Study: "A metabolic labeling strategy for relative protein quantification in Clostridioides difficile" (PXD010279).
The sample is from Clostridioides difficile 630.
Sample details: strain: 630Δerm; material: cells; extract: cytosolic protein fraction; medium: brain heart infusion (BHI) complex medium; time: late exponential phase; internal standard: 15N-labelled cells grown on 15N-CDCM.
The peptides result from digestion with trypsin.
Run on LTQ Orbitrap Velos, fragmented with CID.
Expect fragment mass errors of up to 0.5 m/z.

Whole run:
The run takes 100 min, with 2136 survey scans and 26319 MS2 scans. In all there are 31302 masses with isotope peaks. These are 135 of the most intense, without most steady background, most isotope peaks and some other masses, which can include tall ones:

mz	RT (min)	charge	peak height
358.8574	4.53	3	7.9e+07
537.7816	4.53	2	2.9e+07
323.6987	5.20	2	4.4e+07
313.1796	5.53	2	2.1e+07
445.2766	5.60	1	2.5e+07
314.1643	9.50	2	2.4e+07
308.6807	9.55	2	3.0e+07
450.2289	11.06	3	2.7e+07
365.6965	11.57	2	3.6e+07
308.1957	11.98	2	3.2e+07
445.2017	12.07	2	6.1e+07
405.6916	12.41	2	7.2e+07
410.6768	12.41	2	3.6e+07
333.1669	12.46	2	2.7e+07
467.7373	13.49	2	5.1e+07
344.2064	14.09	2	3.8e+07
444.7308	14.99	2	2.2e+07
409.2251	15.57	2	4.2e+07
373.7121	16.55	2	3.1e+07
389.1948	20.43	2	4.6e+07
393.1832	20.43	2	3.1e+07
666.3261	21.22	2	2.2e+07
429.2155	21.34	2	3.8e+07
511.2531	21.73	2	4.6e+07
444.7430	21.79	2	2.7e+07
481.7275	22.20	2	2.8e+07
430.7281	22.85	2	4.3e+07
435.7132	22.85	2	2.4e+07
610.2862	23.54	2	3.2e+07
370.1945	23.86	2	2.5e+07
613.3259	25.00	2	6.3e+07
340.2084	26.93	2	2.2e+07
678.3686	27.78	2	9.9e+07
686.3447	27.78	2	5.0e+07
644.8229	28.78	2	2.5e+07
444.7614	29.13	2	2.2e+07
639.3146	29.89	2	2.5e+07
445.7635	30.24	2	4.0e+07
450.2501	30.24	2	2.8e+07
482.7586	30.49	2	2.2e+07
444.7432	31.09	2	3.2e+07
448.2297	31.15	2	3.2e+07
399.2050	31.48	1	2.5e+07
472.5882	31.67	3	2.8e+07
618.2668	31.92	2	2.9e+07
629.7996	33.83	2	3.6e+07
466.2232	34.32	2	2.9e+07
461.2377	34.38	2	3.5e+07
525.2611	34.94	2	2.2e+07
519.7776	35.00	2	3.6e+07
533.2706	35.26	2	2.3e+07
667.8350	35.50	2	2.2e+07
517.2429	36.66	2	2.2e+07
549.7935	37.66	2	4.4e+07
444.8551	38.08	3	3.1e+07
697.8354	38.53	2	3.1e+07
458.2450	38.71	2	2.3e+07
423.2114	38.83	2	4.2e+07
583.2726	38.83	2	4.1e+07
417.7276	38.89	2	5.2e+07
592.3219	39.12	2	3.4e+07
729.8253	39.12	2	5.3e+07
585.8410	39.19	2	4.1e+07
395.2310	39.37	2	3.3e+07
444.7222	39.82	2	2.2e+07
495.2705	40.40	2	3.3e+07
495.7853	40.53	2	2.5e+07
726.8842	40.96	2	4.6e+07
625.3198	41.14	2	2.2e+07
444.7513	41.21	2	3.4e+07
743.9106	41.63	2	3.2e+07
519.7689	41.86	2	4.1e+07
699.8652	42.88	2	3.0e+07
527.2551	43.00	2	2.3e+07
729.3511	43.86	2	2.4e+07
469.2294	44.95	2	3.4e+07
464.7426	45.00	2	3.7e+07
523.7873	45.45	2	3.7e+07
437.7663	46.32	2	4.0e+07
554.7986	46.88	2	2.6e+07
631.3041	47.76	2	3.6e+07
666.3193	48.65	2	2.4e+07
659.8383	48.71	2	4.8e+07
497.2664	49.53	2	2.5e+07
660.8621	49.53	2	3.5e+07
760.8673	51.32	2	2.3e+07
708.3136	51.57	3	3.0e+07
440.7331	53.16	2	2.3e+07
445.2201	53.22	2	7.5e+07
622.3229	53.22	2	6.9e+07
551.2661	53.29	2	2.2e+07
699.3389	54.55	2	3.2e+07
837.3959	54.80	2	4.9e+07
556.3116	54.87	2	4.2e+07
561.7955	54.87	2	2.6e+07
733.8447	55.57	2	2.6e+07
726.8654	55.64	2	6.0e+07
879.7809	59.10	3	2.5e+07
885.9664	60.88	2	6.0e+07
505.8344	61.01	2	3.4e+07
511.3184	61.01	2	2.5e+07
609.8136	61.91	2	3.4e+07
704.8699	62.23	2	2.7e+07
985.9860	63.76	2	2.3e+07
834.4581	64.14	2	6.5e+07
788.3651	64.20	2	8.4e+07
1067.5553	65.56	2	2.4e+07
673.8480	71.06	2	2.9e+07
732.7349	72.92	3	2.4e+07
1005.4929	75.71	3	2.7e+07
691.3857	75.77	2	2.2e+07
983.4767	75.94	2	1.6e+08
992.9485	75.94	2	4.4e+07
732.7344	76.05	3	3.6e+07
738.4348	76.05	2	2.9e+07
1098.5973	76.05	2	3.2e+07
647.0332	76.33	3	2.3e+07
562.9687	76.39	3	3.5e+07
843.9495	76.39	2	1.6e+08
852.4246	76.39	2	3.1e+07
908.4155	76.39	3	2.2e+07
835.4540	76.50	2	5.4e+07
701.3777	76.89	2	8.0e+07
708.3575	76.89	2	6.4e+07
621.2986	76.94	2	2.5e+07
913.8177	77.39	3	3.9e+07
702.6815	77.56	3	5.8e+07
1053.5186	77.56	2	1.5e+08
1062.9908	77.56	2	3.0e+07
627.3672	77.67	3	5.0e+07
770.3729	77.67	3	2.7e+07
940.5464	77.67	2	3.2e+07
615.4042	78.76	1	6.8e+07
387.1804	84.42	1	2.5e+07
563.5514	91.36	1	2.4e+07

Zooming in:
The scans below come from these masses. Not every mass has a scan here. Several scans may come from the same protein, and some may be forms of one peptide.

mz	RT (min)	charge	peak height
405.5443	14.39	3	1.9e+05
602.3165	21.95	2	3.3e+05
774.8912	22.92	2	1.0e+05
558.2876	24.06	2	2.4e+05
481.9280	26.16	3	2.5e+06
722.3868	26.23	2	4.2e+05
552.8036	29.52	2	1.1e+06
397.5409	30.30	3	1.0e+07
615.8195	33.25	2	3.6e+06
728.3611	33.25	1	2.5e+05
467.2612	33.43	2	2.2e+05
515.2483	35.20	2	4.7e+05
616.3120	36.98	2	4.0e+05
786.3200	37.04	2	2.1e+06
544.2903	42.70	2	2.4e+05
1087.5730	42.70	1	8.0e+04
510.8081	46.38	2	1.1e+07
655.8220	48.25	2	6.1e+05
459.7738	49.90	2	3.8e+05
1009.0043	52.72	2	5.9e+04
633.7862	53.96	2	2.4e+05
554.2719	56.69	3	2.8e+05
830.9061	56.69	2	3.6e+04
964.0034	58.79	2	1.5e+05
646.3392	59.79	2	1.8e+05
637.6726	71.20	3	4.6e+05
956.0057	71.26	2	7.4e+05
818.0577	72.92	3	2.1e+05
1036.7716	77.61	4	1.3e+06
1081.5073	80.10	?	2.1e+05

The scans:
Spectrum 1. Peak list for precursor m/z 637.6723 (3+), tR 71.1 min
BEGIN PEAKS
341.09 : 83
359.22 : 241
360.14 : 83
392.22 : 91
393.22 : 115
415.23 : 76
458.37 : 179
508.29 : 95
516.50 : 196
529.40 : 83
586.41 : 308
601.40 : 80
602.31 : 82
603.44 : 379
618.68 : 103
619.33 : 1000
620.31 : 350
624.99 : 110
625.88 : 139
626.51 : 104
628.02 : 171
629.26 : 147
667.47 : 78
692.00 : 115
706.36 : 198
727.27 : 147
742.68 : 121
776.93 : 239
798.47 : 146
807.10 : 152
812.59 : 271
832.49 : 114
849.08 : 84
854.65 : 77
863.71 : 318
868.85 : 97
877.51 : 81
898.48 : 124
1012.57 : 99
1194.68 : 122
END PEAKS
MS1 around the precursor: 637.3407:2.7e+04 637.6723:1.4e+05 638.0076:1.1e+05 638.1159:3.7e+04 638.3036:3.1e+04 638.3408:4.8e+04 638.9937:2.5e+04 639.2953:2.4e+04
What it could be:
1. LTTVYQPLYDMGAVAIR 0.99
Annotated peaks:
458.37: y4
529.40: y5
586.41: y6
832.49: y8
603.44: y11(2+)
667.47: y12(2+)
798.47: y14(2+)
849.08: y15(2+)
415.23: b4
706.36: b6
1194.68: b10
692.00: b12(2+)
727.27: b13(2+)
776.93: b14(2+)
812.59: b15(2+)
868.85: b16(2+)
359.22: y3 or y7(2+)

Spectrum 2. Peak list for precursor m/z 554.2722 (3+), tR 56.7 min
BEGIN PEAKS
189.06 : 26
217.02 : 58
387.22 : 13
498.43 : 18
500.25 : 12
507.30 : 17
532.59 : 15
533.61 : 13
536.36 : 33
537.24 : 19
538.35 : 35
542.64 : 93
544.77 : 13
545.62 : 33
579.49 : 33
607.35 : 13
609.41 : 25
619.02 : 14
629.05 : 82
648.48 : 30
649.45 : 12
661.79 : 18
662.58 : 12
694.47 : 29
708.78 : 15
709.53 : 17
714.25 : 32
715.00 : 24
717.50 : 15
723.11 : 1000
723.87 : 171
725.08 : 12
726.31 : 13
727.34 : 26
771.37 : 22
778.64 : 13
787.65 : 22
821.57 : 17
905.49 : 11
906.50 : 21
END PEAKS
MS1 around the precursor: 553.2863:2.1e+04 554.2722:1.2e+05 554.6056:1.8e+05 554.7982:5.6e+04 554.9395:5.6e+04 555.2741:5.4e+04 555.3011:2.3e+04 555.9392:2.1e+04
What it could be:
1. SEGMVHENEGALFLK 0.90
Annotated peaks:
648.48: y6
579.49: y10(2+)
629.05: y11(2+)
694.47: y12(2+)
723.11: y13(2+)
787.65: y14(2+)
217.02: b2
189.06: a2
649.45: y6+i

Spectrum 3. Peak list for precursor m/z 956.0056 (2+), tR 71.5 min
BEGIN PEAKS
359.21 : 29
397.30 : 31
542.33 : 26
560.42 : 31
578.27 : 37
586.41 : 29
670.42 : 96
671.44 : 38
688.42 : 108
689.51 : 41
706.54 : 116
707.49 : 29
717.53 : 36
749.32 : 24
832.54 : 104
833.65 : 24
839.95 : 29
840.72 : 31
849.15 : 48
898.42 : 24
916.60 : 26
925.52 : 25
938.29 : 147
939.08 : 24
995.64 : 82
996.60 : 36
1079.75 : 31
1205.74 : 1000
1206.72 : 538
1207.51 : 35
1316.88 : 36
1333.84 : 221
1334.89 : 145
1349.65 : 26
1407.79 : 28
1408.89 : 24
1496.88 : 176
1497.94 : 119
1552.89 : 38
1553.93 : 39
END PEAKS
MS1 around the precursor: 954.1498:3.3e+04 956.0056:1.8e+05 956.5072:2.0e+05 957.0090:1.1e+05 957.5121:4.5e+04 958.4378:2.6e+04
Same neutral mass as scan 1, in a different charge state and at about the same time. Recurring here: scan 1's b6, y6, y8 and y15(2+).
What it could be:
1. LTTVYQPLYDMGAVAIR 0.99
Annotated peaks:
359.21: y3
586.41: y6
717.53: y7
832.54: y8
995.64: y9
1205.74: y11
1333.84: y12
1496.88: y13
849.15: y15(2+)
706.54: b6
916.60: b8
1079.75: b9
1552.89: b14
1316.88: y12-NH3
397.30: b4-H2O
560.42: b5-H2O
688.42: b6-H2O
707.49: b6+i
833.65: y8+i
996.60: y9+i
1206.72: y11+i
1334.89: y12+i
1497.94: y13+i
1553.93: b14+i

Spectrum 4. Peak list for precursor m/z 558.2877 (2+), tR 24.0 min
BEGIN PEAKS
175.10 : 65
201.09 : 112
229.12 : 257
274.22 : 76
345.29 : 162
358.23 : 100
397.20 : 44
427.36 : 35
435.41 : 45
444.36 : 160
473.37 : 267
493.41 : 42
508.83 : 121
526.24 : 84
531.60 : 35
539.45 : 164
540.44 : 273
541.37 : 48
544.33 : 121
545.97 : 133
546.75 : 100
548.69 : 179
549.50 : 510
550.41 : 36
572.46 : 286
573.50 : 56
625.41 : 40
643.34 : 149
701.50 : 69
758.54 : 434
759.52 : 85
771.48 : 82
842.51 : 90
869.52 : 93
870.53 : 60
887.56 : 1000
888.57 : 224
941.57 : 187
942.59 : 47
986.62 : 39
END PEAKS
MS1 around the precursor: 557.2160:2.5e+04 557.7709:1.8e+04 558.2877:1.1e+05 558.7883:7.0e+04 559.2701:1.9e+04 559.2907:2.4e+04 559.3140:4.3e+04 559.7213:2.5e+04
What it could be:
1. VEEGEVQAVR 0.99
Annotated peaks:
175.10: y1
274.22: y2
345.29: y3
473.37: y4
572.46: y5
701.50: y6
758.54: y7
887.56: y8
444.36: y8(2+)
508.83: y9(2+)
229.12: b2
358.23: b3
544.33: b5
643.34: b6
771.48: b7
842.51: b8
941.57: b9
869.52: y8-H2O
435.41: y8-H2O(2+)
397.20: b4-H2O
526.24: b5-H2O
625.41: b6-H2O
201.09: a2
549.50: parent-H2O(2+)
573.50: y5+i
759.52: y7+i
888.57: y8+i
942.59: b9+i

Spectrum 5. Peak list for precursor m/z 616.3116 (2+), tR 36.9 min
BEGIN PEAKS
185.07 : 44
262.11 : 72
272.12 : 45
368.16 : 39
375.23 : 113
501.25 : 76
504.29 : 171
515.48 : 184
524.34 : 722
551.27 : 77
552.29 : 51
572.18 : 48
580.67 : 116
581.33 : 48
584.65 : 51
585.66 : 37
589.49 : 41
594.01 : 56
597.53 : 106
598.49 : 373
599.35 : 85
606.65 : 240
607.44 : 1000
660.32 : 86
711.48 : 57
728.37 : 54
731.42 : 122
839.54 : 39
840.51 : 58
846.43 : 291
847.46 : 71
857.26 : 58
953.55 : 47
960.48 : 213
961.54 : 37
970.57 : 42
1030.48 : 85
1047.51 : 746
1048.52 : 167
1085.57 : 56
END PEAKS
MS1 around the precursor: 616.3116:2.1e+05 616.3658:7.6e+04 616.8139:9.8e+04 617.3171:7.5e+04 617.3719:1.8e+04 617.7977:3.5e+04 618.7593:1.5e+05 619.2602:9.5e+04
What it could be:
1. ALSNN(+0.98)NIELDK 0.98
Annotated peaks:
262.11: y2
375.23: y3
504.29: y4
731.42: y6
846.43: y7
960.48: y8
1047.51: y9
524.34: y9(2+)
580.67: y10(2+)
185.07: b2
272.12: b3
501.25: b5
728.37: b7
970.57: b9
1085.57: b10
1030.48: y9-NH3
515.48: y9-H2O(2+)
368.16: b4-H2O
711.48: b7-NH3
839.54: b8-H2O
840.51: b8-NH3
953.55: b9-NH3
607.44: parent-H2O(2+)
847.46: y7+i
961.54: y8+i
1048.52: y9+i

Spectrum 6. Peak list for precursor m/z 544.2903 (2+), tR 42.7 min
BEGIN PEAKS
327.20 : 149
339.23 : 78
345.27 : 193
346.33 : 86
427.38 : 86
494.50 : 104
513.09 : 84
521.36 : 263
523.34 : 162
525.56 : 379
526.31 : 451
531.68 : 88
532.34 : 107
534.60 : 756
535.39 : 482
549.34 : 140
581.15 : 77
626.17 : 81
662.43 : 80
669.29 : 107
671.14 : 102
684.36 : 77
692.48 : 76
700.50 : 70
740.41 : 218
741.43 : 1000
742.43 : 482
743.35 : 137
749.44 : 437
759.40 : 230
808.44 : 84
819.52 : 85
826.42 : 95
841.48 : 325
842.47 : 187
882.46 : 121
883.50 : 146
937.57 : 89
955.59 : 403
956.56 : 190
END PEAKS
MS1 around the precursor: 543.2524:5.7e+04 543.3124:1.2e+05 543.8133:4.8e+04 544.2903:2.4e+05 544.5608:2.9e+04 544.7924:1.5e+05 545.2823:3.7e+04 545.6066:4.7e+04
What it could be:
1. (-17.03)-QAGVSISTVSR 0.99
Annotated peaks:
549.34: y5
662.43: y6
749.44: y7
339.23: b4
626.17: b7
826.42: b9
532.34: y5-NH3
521.36: b6-H2O
808.44: b9-H2O

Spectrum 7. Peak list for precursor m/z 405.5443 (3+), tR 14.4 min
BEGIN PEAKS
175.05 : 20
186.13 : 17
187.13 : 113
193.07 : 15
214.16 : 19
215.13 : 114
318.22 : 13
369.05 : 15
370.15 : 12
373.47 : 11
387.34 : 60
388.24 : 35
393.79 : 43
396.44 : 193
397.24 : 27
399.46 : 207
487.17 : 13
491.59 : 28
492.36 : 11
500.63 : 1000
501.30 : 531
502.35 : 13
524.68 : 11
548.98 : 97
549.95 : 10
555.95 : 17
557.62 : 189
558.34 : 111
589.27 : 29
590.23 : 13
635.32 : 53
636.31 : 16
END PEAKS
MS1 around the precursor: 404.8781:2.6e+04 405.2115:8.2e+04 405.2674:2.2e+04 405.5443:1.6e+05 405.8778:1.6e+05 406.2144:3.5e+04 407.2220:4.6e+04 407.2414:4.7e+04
What it could be: not identified

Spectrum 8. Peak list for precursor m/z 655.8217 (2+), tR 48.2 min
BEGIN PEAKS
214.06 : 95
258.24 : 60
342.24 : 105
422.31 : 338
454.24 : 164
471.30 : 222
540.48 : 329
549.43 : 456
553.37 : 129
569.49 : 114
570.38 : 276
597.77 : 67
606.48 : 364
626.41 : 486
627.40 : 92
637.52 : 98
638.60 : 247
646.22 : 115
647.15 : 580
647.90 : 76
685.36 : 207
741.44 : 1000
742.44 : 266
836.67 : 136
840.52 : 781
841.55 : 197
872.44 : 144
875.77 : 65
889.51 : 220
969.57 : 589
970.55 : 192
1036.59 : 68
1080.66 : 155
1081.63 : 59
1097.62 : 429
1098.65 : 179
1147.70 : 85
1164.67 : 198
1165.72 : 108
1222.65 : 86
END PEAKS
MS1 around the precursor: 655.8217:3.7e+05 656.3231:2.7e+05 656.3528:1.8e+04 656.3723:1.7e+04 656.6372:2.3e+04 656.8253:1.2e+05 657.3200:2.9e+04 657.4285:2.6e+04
What it could be:
1. VNQEVDGFFQK 0.99
Annotated peaks:
422.31: y3
569.49: y4
626.41: y5
741.44: y6
840.52: y7
969.57: y8
1097.62: y9
549.43: y9(2+)
606.48: y10(2+)
214.06: b2
342.24: b3
471.30: b4
570.38: b5
685.36: b6
742.44: b7
889.51: b8
1036.59: b9
1164.67: b10
258.24: y2-NH3
1080.66: y9-NH3
540.48: y9-H2O(2+)
454.24: b4-NH3
553.37: b5-NH3
872.44: b8-NH3
647.15: parent-H2O(2+)
627.40: y5+i
841.55: y7+i
970.55: y8+i
1081.63: y9-NH3+i
1098.65: y9+i
1165.72: b10+i

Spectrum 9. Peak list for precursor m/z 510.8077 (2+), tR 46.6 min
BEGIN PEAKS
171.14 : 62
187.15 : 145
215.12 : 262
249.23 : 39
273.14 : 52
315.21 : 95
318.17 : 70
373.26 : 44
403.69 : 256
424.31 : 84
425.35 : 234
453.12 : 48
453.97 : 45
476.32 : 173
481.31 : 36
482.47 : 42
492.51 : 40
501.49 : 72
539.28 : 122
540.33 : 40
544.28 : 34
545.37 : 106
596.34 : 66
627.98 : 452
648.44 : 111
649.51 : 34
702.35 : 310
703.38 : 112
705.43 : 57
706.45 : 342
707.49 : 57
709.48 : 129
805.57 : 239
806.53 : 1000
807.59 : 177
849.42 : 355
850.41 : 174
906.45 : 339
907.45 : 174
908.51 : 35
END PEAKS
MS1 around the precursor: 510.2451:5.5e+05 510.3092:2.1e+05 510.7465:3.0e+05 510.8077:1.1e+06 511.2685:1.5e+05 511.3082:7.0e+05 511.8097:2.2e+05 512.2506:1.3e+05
What it could be: unassigned

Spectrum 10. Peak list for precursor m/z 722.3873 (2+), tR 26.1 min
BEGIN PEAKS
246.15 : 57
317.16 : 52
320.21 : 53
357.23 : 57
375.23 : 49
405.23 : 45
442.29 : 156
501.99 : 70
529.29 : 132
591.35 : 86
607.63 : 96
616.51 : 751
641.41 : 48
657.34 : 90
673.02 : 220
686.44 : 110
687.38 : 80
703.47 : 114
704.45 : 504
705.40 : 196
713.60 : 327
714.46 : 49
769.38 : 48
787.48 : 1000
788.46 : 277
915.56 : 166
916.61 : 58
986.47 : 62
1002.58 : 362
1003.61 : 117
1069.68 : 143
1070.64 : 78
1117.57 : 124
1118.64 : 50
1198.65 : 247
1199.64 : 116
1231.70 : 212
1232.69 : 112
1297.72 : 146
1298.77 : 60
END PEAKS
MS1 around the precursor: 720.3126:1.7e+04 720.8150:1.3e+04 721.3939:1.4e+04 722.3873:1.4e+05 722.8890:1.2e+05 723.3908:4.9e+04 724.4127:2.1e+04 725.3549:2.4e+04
What it could be:
1. VINDSKPVTDEVK 0.99
Annotated peaks:
246.15: y2
375.23: y3
591.35: y5
787.48: y7
915.56: y8
1002.58: y9
501.99: y9(2+)
1117.57: y10
1231.70: y11
616.51: y11(2+)
673.02: y12(2+)
442.29: b4
529.29: b5
657.34: b6
1069.68: b10
1198.65: b11
1297.72: b12
357.23: y3-H2O
769.38: y7-H2O
713.60: parent-H2O(2+)
788.46: y7+i
916.61: y8+i
1003.61: y9+i
1070.64: b10+i
1118.64: y10+i
1199.64: b11+i
1232.69: y11+i
1298.77: b12+i

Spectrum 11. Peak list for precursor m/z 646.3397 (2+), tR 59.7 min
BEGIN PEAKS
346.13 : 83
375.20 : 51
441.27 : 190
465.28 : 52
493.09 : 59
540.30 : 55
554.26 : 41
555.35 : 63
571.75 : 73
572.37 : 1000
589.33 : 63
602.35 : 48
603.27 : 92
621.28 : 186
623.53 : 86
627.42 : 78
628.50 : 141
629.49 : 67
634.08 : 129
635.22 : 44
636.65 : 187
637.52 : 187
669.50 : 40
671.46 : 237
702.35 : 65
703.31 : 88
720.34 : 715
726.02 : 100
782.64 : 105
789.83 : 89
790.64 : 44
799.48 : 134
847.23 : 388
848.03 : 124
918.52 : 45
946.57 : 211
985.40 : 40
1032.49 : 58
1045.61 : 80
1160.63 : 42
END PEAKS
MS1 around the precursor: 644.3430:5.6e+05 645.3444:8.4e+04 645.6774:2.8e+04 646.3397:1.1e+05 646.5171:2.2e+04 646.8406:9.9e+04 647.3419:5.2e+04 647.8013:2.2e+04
What it could be:
1. MDVFQVPTNKL 0.99
Annotated peaks:
572.37: y5
671.46: y6
799.48: y7
946.57: y8
1045.61: y9
346.13: b3
493.09: b4
621.28: b5
720.34: b6
918.52: b8
1032.49: b9
554.26: y5-H2O
555.35: y5-NH3
603.27: b5-H2O
702.35: b6-H2O
703.31: b6-NH3
637.52: parent-H2O(2+)

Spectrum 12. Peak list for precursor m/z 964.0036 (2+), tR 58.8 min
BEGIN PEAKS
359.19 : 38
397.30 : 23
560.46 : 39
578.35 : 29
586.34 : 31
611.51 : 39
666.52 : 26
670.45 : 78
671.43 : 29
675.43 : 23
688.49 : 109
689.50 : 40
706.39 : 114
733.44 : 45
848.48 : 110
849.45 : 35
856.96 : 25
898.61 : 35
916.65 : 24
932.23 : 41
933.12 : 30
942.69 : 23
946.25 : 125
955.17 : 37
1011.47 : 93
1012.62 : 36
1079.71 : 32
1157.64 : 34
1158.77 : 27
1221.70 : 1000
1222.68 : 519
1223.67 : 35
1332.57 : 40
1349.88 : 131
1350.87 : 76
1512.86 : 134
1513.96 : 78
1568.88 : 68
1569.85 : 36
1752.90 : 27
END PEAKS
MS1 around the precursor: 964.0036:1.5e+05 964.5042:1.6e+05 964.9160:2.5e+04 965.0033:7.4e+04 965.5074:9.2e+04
Relative to scan 3, this peptide measures about 16.00 Da heavier. Recurring here: that scan's b6, b8, b9, y3 and y6. Moved by the same mass: scan 3's b14 to 1568.88, y7 to 733.44, y8 to 848.48, y9 to 1011.47, y11 to 1221.70.
What it could be:
1. LTTVYQPLYDM(+15.99)GAVAIR 0.99
Annotated peaks:
359.19: y3
586.34: y6
733.44: y7
848.48: y8
1011.47: y9
1221.70: y11
611.51: y11(2+)
1349.88: y12
675.43: y12(2+)
1512.86: y13
856.96: y15(2+)
578.35: b5
706.39: b6
916.65: b8
1079.71: b9
1568.88: b14
1752.90: b16
1332.57: y12-NH3
666.52: y12-H2O(2+)
397.30: b4-H2O
560.46: b5-H2O
688.49: b6-H2O
955.17: parent-H2O(2+)
849.45: y8+i
1012.62: y9+i
1222.68: y11+i
1350.87: y12+i
1513.96: y13+i
1569.85: b14+i

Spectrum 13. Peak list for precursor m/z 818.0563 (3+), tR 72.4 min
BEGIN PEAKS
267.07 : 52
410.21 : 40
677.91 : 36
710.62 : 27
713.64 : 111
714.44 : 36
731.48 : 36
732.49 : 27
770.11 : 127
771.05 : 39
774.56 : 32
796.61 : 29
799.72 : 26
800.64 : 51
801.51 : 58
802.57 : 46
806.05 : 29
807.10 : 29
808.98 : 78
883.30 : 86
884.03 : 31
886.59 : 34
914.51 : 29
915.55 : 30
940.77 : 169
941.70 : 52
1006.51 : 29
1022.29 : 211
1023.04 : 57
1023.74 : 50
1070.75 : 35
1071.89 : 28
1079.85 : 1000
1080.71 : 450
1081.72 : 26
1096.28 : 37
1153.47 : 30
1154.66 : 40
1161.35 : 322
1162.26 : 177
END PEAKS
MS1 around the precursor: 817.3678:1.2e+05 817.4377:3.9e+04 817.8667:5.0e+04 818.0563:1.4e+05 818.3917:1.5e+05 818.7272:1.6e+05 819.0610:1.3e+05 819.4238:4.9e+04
What it could be:
1. MYDYDILLANTYSDKEQELK 0.99
Annotated peaks:
677.91: y11(2+)
713.64: y12(2+)
770.11: y13(2+)
883.30: y15(2+)
940.77: y16(2+)
1022.29: y17(2+)
1079.85: y18(2+)
1161.35: y19(2+)
410.21: b3
801.51: b6
914.51: b7
1153.47: b19(2+)
267.07: a2

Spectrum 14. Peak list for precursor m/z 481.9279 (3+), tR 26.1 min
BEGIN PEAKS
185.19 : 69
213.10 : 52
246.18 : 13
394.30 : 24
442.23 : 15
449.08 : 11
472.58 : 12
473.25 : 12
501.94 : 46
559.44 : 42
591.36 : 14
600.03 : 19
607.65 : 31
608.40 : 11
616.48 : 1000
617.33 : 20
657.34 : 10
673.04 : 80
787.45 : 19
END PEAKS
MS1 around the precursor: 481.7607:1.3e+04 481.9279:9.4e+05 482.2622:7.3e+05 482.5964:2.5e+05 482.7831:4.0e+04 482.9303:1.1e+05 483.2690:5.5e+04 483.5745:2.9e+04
The same neutral mass as scan 10, in a different charge state and at about the same time. The peaks in common include scan 10's b4, b6, y2, y7, y9(2+), y11(2+) and y12(2+).
What it could be:
1. VINDSKPVTDEVK 0.99
Annotated peaks:
246.18: y2
787.45: y7
394.30: y7(2+)
501.94: y9(2+)
559.44: y10(2+)
616.48: y11(2+)
673.04: y12(2+)
213.10: b2
442.23: b4
657.34: b6
185.19: a2

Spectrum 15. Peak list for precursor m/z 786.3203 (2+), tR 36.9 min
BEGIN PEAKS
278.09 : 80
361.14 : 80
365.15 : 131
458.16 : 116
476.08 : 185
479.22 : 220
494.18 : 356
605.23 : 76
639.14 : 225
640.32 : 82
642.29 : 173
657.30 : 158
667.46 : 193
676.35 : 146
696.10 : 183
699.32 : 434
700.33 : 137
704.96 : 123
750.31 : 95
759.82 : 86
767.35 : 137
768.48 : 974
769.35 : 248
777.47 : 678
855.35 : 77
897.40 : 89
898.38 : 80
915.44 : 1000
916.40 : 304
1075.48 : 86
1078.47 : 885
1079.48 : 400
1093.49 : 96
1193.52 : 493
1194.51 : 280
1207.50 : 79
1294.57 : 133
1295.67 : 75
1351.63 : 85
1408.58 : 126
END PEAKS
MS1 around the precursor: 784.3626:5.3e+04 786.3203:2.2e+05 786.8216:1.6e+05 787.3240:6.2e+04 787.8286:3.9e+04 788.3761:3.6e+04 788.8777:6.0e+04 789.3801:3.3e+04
What it could be:
1. YGGTDYESGYNSMK 0.99
Annotated peaks:
365.15: y3
479.22: y4
642.29: y5
699.32: y6
915.44: y8
458.16: y8(2+)
1078.47: y9
1193.52: y10
1294.57: y11
1351.63: y12
676.35: y12(2+)
1408.58: y13
704.96: y13(2+)
494.18: b5
657.30: b6
1093.49: b10
1207.50: b11
897.40: y8-H2O
667.46: y12-H2O(2+)
361.14: b4-H2O
476.08: b5-H2O
855.35: b8-H2O
1075.48: b10-H2O
777.47: parent-H2O(2+)
700.33: y6+i
916.40: y8+i
1079.48: y9+i
1194.51: y10+i
1295.67: y11+i

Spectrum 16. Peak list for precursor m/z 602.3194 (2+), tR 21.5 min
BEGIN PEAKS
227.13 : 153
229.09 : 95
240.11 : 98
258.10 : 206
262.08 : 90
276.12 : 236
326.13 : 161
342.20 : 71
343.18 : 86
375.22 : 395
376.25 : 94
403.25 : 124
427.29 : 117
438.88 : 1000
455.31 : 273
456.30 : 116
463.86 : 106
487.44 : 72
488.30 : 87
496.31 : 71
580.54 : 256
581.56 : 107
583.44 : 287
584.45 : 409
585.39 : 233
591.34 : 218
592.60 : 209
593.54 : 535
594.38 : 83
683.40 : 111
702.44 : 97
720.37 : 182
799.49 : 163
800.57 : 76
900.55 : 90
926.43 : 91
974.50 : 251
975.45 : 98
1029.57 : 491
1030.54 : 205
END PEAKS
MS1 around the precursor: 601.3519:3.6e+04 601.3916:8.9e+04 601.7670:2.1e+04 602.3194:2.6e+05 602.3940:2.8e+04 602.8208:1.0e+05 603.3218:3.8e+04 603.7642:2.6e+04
What it could be:
1. IVDRESVTER 0.99
Annotated peaks:
591.34: y5
720.37: y6
438.88: y7(2+)
496.31: y8(2+)
799.49: b7
900.55: b8
1029.57: b9
702.44: y6-H2O
974.50: y8-NH3
683.40: b6-NH3
593.54: parent-H2O(2+)
800.57: b7+i
975.45: y8-NH3+i
1030.54: b9+i

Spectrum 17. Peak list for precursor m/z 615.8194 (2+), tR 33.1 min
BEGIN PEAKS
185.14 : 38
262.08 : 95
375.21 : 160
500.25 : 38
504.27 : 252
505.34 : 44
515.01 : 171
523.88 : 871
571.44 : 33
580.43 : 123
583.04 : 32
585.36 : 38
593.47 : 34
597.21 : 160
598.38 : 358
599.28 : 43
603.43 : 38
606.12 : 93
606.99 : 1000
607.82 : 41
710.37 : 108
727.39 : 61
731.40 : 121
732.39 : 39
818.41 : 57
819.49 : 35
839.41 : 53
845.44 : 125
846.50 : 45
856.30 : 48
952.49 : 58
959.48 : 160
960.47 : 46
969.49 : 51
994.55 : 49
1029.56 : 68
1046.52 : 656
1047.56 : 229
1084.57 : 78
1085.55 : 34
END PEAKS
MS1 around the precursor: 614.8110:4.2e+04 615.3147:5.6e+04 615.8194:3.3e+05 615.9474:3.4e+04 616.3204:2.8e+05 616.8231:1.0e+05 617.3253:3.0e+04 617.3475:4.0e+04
Relative to scan 5, the neutral mass is about 0.98 Da lighter. The peaks in common include scan 5's b2, y2, y3, y4, y6, y9(2+) and y10(2+).
What it could be:
1. ALSNNNIELDK 0.99
Annotated peaks:
262.08: y2
375.21: y3
504.27: y4
731.40: y6
845.44: y7
959.48: y8
1046.52: y9
523.88: y9(2+)
580.43: y10(2+)
185.14: b2
500.25: b5
727.39: b7
856.30: b8
969.49: b9
1084.57: b10
1029.56: y9-NH3
515.01: y9-H2O(2+)
571.44: y10-H2O(2+)
597.21: b6-NH3
710.37: b7-NH3
839.41: b8-NH3
952.49: b9-NH3
606.99: parent-H2O(2+)
505.34: y4+i
732.39: y6+i
846.50: y7+i
960.47: y8+i
1047.56: y9+i
1085.55: b10+i

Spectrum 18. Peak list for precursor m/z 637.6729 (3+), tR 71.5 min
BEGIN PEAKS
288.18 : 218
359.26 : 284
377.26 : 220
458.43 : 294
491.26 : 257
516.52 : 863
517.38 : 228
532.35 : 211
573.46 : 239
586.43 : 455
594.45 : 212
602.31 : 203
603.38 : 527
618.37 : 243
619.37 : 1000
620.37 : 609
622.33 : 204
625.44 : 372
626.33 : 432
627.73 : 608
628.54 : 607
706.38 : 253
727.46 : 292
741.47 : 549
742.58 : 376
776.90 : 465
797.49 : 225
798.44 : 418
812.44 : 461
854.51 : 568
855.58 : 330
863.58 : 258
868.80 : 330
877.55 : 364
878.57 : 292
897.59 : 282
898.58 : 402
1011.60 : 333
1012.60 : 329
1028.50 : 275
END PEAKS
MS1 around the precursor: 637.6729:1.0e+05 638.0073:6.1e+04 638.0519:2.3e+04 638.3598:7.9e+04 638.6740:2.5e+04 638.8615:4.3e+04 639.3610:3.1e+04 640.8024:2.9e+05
The same neutral mass as scan 3, at another charge and at about the same time. The peaks in common include that scan's b6, y3 and y6.
What it could be:
1. LTTVYQPLYDMGAVAIR 0.90
Annotated peaks:
288.18: y2
359.26: y3
458.43: y4
586.43: y6
603.38: y11(2+)
798.44: y14(2+)
706.38: b6
727.46: b13(2+)
776.90: b14(2+)
812.44: b15(2+)
868.80: b16(2+)
594.45: y11-H2O(2+)

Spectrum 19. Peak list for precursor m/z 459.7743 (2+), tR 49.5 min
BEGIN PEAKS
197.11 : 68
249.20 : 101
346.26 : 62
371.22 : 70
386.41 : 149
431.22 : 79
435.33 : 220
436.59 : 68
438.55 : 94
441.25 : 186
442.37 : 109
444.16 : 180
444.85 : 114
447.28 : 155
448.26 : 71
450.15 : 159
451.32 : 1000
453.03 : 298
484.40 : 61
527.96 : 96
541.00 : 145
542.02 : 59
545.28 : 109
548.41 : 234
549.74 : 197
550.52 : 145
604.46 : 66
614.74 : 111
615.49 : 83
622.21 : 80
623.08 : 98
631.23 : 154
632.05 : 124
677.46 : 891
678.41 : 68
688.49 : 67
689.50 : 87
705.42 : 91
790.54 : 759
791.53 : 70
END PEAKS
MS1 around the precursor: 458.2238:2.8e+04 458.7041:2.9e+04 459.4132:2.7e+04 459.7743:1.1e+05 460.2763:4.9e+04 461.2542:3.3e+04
What it could be:
1. KIELPYR 0.70
2. anything else 0.30
Annotated peaks:
435.33: y3
548.41: y4
677.46: y5
790.54: y6
371.22: b3
484.40: b4
678.41: y5+i
791.53: y6+i

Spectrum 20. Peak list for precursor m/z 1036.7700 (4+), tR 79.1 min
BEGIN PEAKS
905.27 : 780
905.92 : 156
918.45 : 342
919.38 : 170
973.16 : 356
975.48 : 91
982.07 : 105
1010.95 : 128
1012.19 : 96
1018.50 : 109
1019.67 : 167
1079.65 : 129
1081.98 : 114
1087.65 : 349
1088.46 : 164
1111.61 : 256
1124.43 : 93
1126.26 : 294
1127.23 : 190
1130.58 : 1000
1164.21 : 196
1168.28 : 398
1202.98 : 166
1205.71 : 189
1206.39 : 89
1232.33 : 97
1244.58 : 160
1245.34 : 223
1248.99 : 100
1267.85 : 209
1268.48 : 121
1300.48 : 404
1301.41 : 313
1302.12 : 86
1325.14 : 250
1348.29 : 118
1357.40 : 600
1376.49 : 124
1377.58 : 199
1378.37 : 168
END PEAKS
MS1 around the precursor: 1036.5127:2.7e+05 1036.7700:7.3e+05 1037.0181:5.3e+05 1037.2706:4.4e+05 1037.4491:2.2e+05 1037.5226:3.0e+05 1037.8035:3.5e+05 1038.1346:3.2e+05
What it could be: none found

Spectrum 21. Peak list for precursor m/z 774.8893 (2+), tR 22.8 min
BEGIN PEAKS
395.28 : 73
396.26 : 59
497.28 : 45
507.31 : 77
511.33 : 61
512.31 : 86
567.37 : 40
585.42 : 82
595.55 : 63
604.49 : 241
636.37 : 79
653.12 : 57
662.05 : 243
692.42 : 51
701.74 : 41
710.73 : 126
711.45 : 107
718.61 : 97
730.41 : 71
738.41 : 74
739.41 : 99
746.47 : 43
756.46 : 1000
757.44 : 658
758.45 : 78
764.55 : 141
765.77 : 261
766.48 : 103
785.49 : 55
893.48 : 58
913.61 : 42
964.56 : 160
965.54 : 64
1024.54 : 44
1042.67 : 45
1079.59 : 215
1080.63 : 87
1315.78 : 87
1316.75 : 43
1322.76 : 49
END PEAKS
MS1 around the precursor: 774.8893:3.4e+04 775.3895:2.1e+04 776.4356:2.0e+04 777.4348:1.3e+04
What it could be:
1. LLDKDAEKEGSESK 0.99
Annotated peaks:
507.31: y5
636.37: y6
764.55: y7
893.48: y8
964.56: y9
1079.59: y10
604.49: y11(2+)
1322.76: y12
662.05: y12(2+)
718.61: y13(2+)
585.42: b5
785.49: b7
913.61: b8
1042.67: b9
1315.78: b12
746.47: y7-H2O
567.37: b5-H2O
1024.54: b9-H2O
765.77: parent-H2O(2+)
965.54: y9+i
1080.63: y10+i
1316.75: b12+i

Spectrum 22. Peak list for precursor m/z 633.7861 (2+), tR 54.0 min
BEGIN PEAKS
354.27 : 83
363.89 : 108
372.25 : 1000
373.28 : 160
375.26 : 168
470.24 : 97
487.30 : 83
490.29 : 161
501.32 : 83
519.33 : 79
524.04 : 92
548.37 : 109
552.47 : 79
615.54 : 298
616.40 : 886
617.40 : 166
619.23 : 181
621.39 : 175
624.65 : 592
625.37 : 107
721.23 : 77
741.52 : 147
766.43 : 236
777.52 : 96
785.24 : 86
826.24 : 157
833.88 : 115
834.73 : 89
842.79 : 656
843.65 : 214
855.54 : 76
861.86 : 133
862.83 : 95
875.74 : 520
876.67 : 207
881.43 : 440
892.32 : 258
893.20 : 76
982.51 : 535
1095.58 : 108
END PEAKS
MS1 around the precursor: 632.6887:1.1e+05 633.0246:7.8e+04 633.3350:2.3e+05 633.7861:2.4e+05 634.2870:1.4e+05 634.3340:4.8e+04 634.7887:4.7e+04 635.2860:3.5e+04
What it could be:
1. GNLTDFEDPMK 0.99
Annotated peaks:
375.26: y3
490.29: y4
619.23: y5
766.43: y6
881.43: y7
982.51: y8
1095.58: y9
548.37: y9(2+)
501.32: b5
777.52: b7
892.32: b8
624.65: parent-H2O(2+)
893.20: b8+i

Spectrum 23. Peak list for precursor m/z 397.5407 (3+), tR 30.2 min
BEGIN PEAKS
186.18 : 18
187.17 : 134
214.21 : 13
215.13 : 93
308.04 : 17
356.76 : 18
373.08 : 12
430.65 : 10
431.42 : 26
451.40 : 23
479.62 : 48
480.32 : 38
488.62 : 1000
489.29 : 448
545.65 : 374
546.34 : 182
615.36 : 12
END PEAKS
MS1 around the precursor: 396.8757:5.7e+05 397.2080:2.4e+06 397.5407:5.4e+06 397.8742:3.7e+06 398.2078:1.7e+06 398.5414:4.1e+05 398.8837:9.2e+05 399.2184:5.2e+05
What it could be:
1. TLDEVGSWKR 0.70
2. anything else 0.30
Annotated peaks:
489.29: y3
431.42: y7(2+)
488.62: y8(2+)
545.65: y9(2+)
215.13: b2
479.62: y8-H2O(2+)
187.17: a2

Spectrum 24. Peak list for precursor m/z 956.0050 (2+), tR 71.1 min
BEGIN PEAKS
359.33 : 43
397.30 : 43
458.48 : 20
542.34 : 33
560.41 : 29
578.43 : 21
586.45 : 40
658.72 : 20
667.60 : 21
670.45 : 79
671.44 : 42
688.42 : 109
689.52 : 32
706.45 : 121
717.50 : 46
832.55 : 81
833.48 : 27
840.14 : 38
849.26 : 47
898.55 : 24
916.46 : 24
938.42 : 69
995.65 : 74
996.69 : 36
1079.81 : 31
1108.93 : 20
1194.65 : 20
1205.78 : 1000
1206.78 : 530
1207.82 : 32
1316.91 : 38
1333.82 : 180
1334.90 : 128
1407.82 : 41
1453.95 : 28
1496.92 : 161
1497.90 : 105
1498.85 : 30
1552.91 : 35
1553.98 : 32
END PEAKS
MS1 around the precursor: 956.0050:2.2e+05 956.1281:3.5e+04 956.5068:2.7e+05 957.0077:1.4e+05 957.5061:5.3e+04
Same neutral mass as scan 1, in a different charge state and at about the same time. Recurring here: scan 1's b6, b10, y4, y6, y8, y12(2+) and y15(2+).
What it could be:
1. LTTVYQPLYDMGAVAIR 0.99
Annotated peaks:
359.33: y3
458.48: y4
586.45: y6
717.50: y7
832.55: y8
995.65: y9
1205.78: y11
1333.82: y12
667.60: y12(2+)
1496.92: y13
849.26: y15(2+)
578.43: b5
706.45: b6
1079.81: b9
1194.65: b10
1453.95: b13
1552.91: b14
1316.91: y12-NH3
840.14: y15-H2O(2+)
397.30: b4-H2O
560.41: b5-H2O
688.42: b6-H2O
898.55: b8-H2O
833.48: y8+i
996.69: y9+i
1206.78: y11+i
1334.90: y12+i
1497.90: y13+i
1553.98: b14+i

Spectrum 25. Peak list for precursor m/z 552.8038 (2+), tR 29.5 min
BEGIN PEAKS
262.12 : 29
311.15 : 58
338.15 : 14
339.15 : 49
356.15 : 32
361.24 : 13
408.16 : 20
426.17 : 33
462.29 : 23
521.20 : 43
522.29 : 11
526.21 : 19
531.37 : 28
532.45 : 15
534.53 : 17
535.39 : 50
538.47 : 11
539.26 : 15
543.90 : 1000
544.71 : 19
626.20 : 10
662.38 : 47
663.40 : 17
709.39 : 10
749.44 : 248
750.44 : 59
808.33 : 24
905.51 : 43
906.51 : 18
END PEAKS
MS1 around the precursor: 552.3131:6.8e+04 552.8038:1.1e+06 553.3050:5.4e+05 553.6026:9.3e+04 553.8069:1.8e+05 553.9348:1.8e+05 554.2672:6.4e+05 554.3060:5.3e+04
Against scan 6, the neutral mass is about 17.03 Da heavier. Shared peaks include scan 6's y6 and y7. Moved by the same mass: scan 6's b4 to 356.15.
What it could be:
1. QAGVSISTVSR 0.99
Annotated peaks:
262.12: y2
361.24: y3
462.29: y4
662.38: y6
749.44: y7
905.51: y9
356.15: b4
531.37: y5-H2O
339.15: b4-NH3
426.17: b5-NH3
543.90: parent-H2O(2+)
663.40: y6+i
750.44: y7+i
906.51: y9+i

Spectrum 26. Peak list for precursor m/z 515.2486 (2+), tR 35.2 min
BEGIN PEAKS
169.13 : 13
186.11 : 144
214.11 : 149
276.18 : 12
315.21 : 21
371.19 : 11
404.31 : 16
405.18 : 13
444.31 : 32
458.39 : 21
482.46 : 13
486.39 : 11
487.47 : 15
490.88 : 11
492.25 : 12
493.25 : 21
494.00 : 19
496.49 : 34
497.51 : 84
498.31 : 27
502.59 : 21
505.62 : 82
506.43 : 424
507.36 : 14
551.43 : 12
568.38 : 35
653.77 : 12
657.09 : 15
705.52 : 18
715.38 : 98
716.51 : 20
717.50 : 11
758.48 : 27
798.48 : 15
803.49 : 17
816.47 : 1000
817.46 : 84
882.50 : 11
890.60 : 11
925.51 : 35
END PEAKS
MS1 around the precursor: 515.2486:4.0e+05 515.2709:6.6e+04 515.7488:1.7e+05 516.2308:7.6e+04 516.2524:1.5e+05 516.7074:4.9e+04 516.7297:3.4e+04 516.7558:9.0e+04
What it could be:
1. NVTFYEEK 0.99
Annotated peaks:
276.18: y2
568.38: y4
715.38: y5
816.47: y6
458.39: y7(2+)
214.11: b2
315.21: b3
444.31: b4-H2O
186.11: a2
506.43: parent-H2O(2+)
716.51: y5+i
817.46: y6+i

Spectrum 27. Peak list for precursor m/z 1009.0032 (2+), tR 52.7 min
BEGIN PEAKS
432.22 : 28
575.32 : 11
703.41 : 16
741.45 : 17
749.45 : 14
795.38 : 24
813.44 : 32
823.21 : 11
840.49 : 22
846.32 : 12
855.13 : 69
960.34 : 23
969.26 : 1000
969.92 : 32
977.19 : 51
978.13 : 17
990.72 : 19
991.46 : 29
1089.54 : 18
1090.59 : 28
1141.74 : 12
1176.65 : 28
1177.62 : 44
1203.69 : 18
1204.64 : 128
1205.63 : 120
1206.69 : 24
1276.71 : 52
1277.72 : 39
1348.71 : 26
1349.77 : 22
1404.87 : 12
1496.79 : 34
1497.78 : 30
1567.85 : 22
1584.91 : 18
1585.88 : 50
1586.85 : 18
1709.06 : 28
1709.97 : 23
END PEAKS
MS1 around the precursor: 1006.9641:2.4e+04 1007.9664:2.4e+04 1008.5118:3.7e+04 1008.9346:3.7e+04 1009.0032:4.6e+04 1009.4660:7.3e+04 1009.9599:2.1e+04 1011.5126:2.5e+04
What it could be:
1. AVVDVEN(+0.98)LSSPSDGTLPTSK 0.25
2. anything else 0.75
Annotated peaks:
432.22: y4
703.41: y7
1176.65: y12
1585.88: b16
1567.85: b16-H2O
813.44: a8
1586.85: b16+i

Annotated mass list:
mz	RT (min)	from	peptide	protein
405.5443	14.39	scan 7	unlabelled	-
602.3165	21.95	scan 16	IVDRESVTER	ccpA
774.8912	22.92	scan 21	LLDKDAEKEGSESK	37-kD nucleoid-associated bacterial protein (Q18AR5)
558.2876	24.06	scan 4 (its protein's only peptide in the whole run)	VEEGEVQAVR	oppD (rests on one peptide)
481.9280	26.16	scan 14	VINDSKPVTDEVK	ccpA
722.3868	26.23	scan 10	VINDSKPVTDEVK	ccpA
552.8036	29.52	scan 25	QAGVSISTVSR	ccpA
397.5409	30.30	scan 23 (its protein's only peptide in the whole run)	TLDEVGSWKR (uncertain)	Putative phage replication protein RstA (A0A069AV83), if the peptide is right (rests on one peptide)
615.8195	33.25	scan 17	ALSNNNIELDK	ccpA
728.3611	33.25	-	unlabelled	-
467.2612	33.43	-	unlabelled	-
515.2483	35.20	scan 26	NVTFYEEK	37-kD nucleoid-associated bacterial protein (Q18AR5)
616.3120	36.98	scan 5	ALSNN(+0.98)NIELDK	ccpA
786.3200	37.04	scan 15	YGGTDYESGYNSMK	ccpA
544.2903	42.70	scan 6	(-17.03)-QAGVSISTVSR	ccpA
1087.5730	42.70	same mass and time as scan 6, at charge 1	(-17.03)-QAGVSISTVSR	ccpA
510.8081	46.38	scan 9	unlabelled	-
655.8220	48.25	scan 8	VNQEVDGFFQK	37-kD nucleoid-associated bacterial protein (Q18AR5)
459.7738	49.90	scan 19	KIELPYR (uncertain)	ccpA, if the peptide is right
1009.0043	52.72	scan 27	AVVDVEN(+0.98)LSSPSDGTLPTSK (only a guess)	secA1, if the peptide is right
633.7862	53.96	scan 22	GNLTDFEDPMK	37-kD nucleoid-associated bacterial protein (Q18AR5)
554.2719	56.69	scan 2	SEGMVHENEGALFLK	Molybdopterin molybdenumtransferase (Q188D6)
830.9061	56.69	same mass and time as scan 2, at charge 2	SEGMVHENEGALFLK	Molybdopterin molybdenumtransferase (Q188D6)
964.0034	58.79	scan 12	LTTVYQPLYDM(+15.99)GAVAIR	ccpA
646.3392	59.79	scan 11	MDVFQVPTNKL	secA1
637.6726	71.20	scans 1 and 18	LTTVYQPLYDMGAVAIR	ccpA
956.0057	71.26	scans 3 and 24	LTTVYQPLYDMGAVAIR	ccpA
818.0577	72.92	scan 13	MYDYDILLANTYSDKEQELK	ccpA
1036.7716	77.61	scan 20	unlabelled	-
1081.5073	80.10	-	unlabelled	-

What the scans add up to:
- Scans 1, 3, 5, 6, 10, 12, 13, 14, 15, 16, 17, 18, 24 and 25: 7 peptides of Transcriptional regulator, LacI family (ccpA, Q18AR8). These scans cover residues 13-36, 90-109, 205-215, 220-233, 289-305 and 327-336 of its 338 residues. Scan 19 may belong here too.
- Scans 8, 21, 22 and 26: 4 peptides of 37-kD nucleoid-associated bacterial protein (CD630_10610, Q18AR5). These scans cover residues 30-40, 175-188, 303-313 and 330-337 of its 337 residues.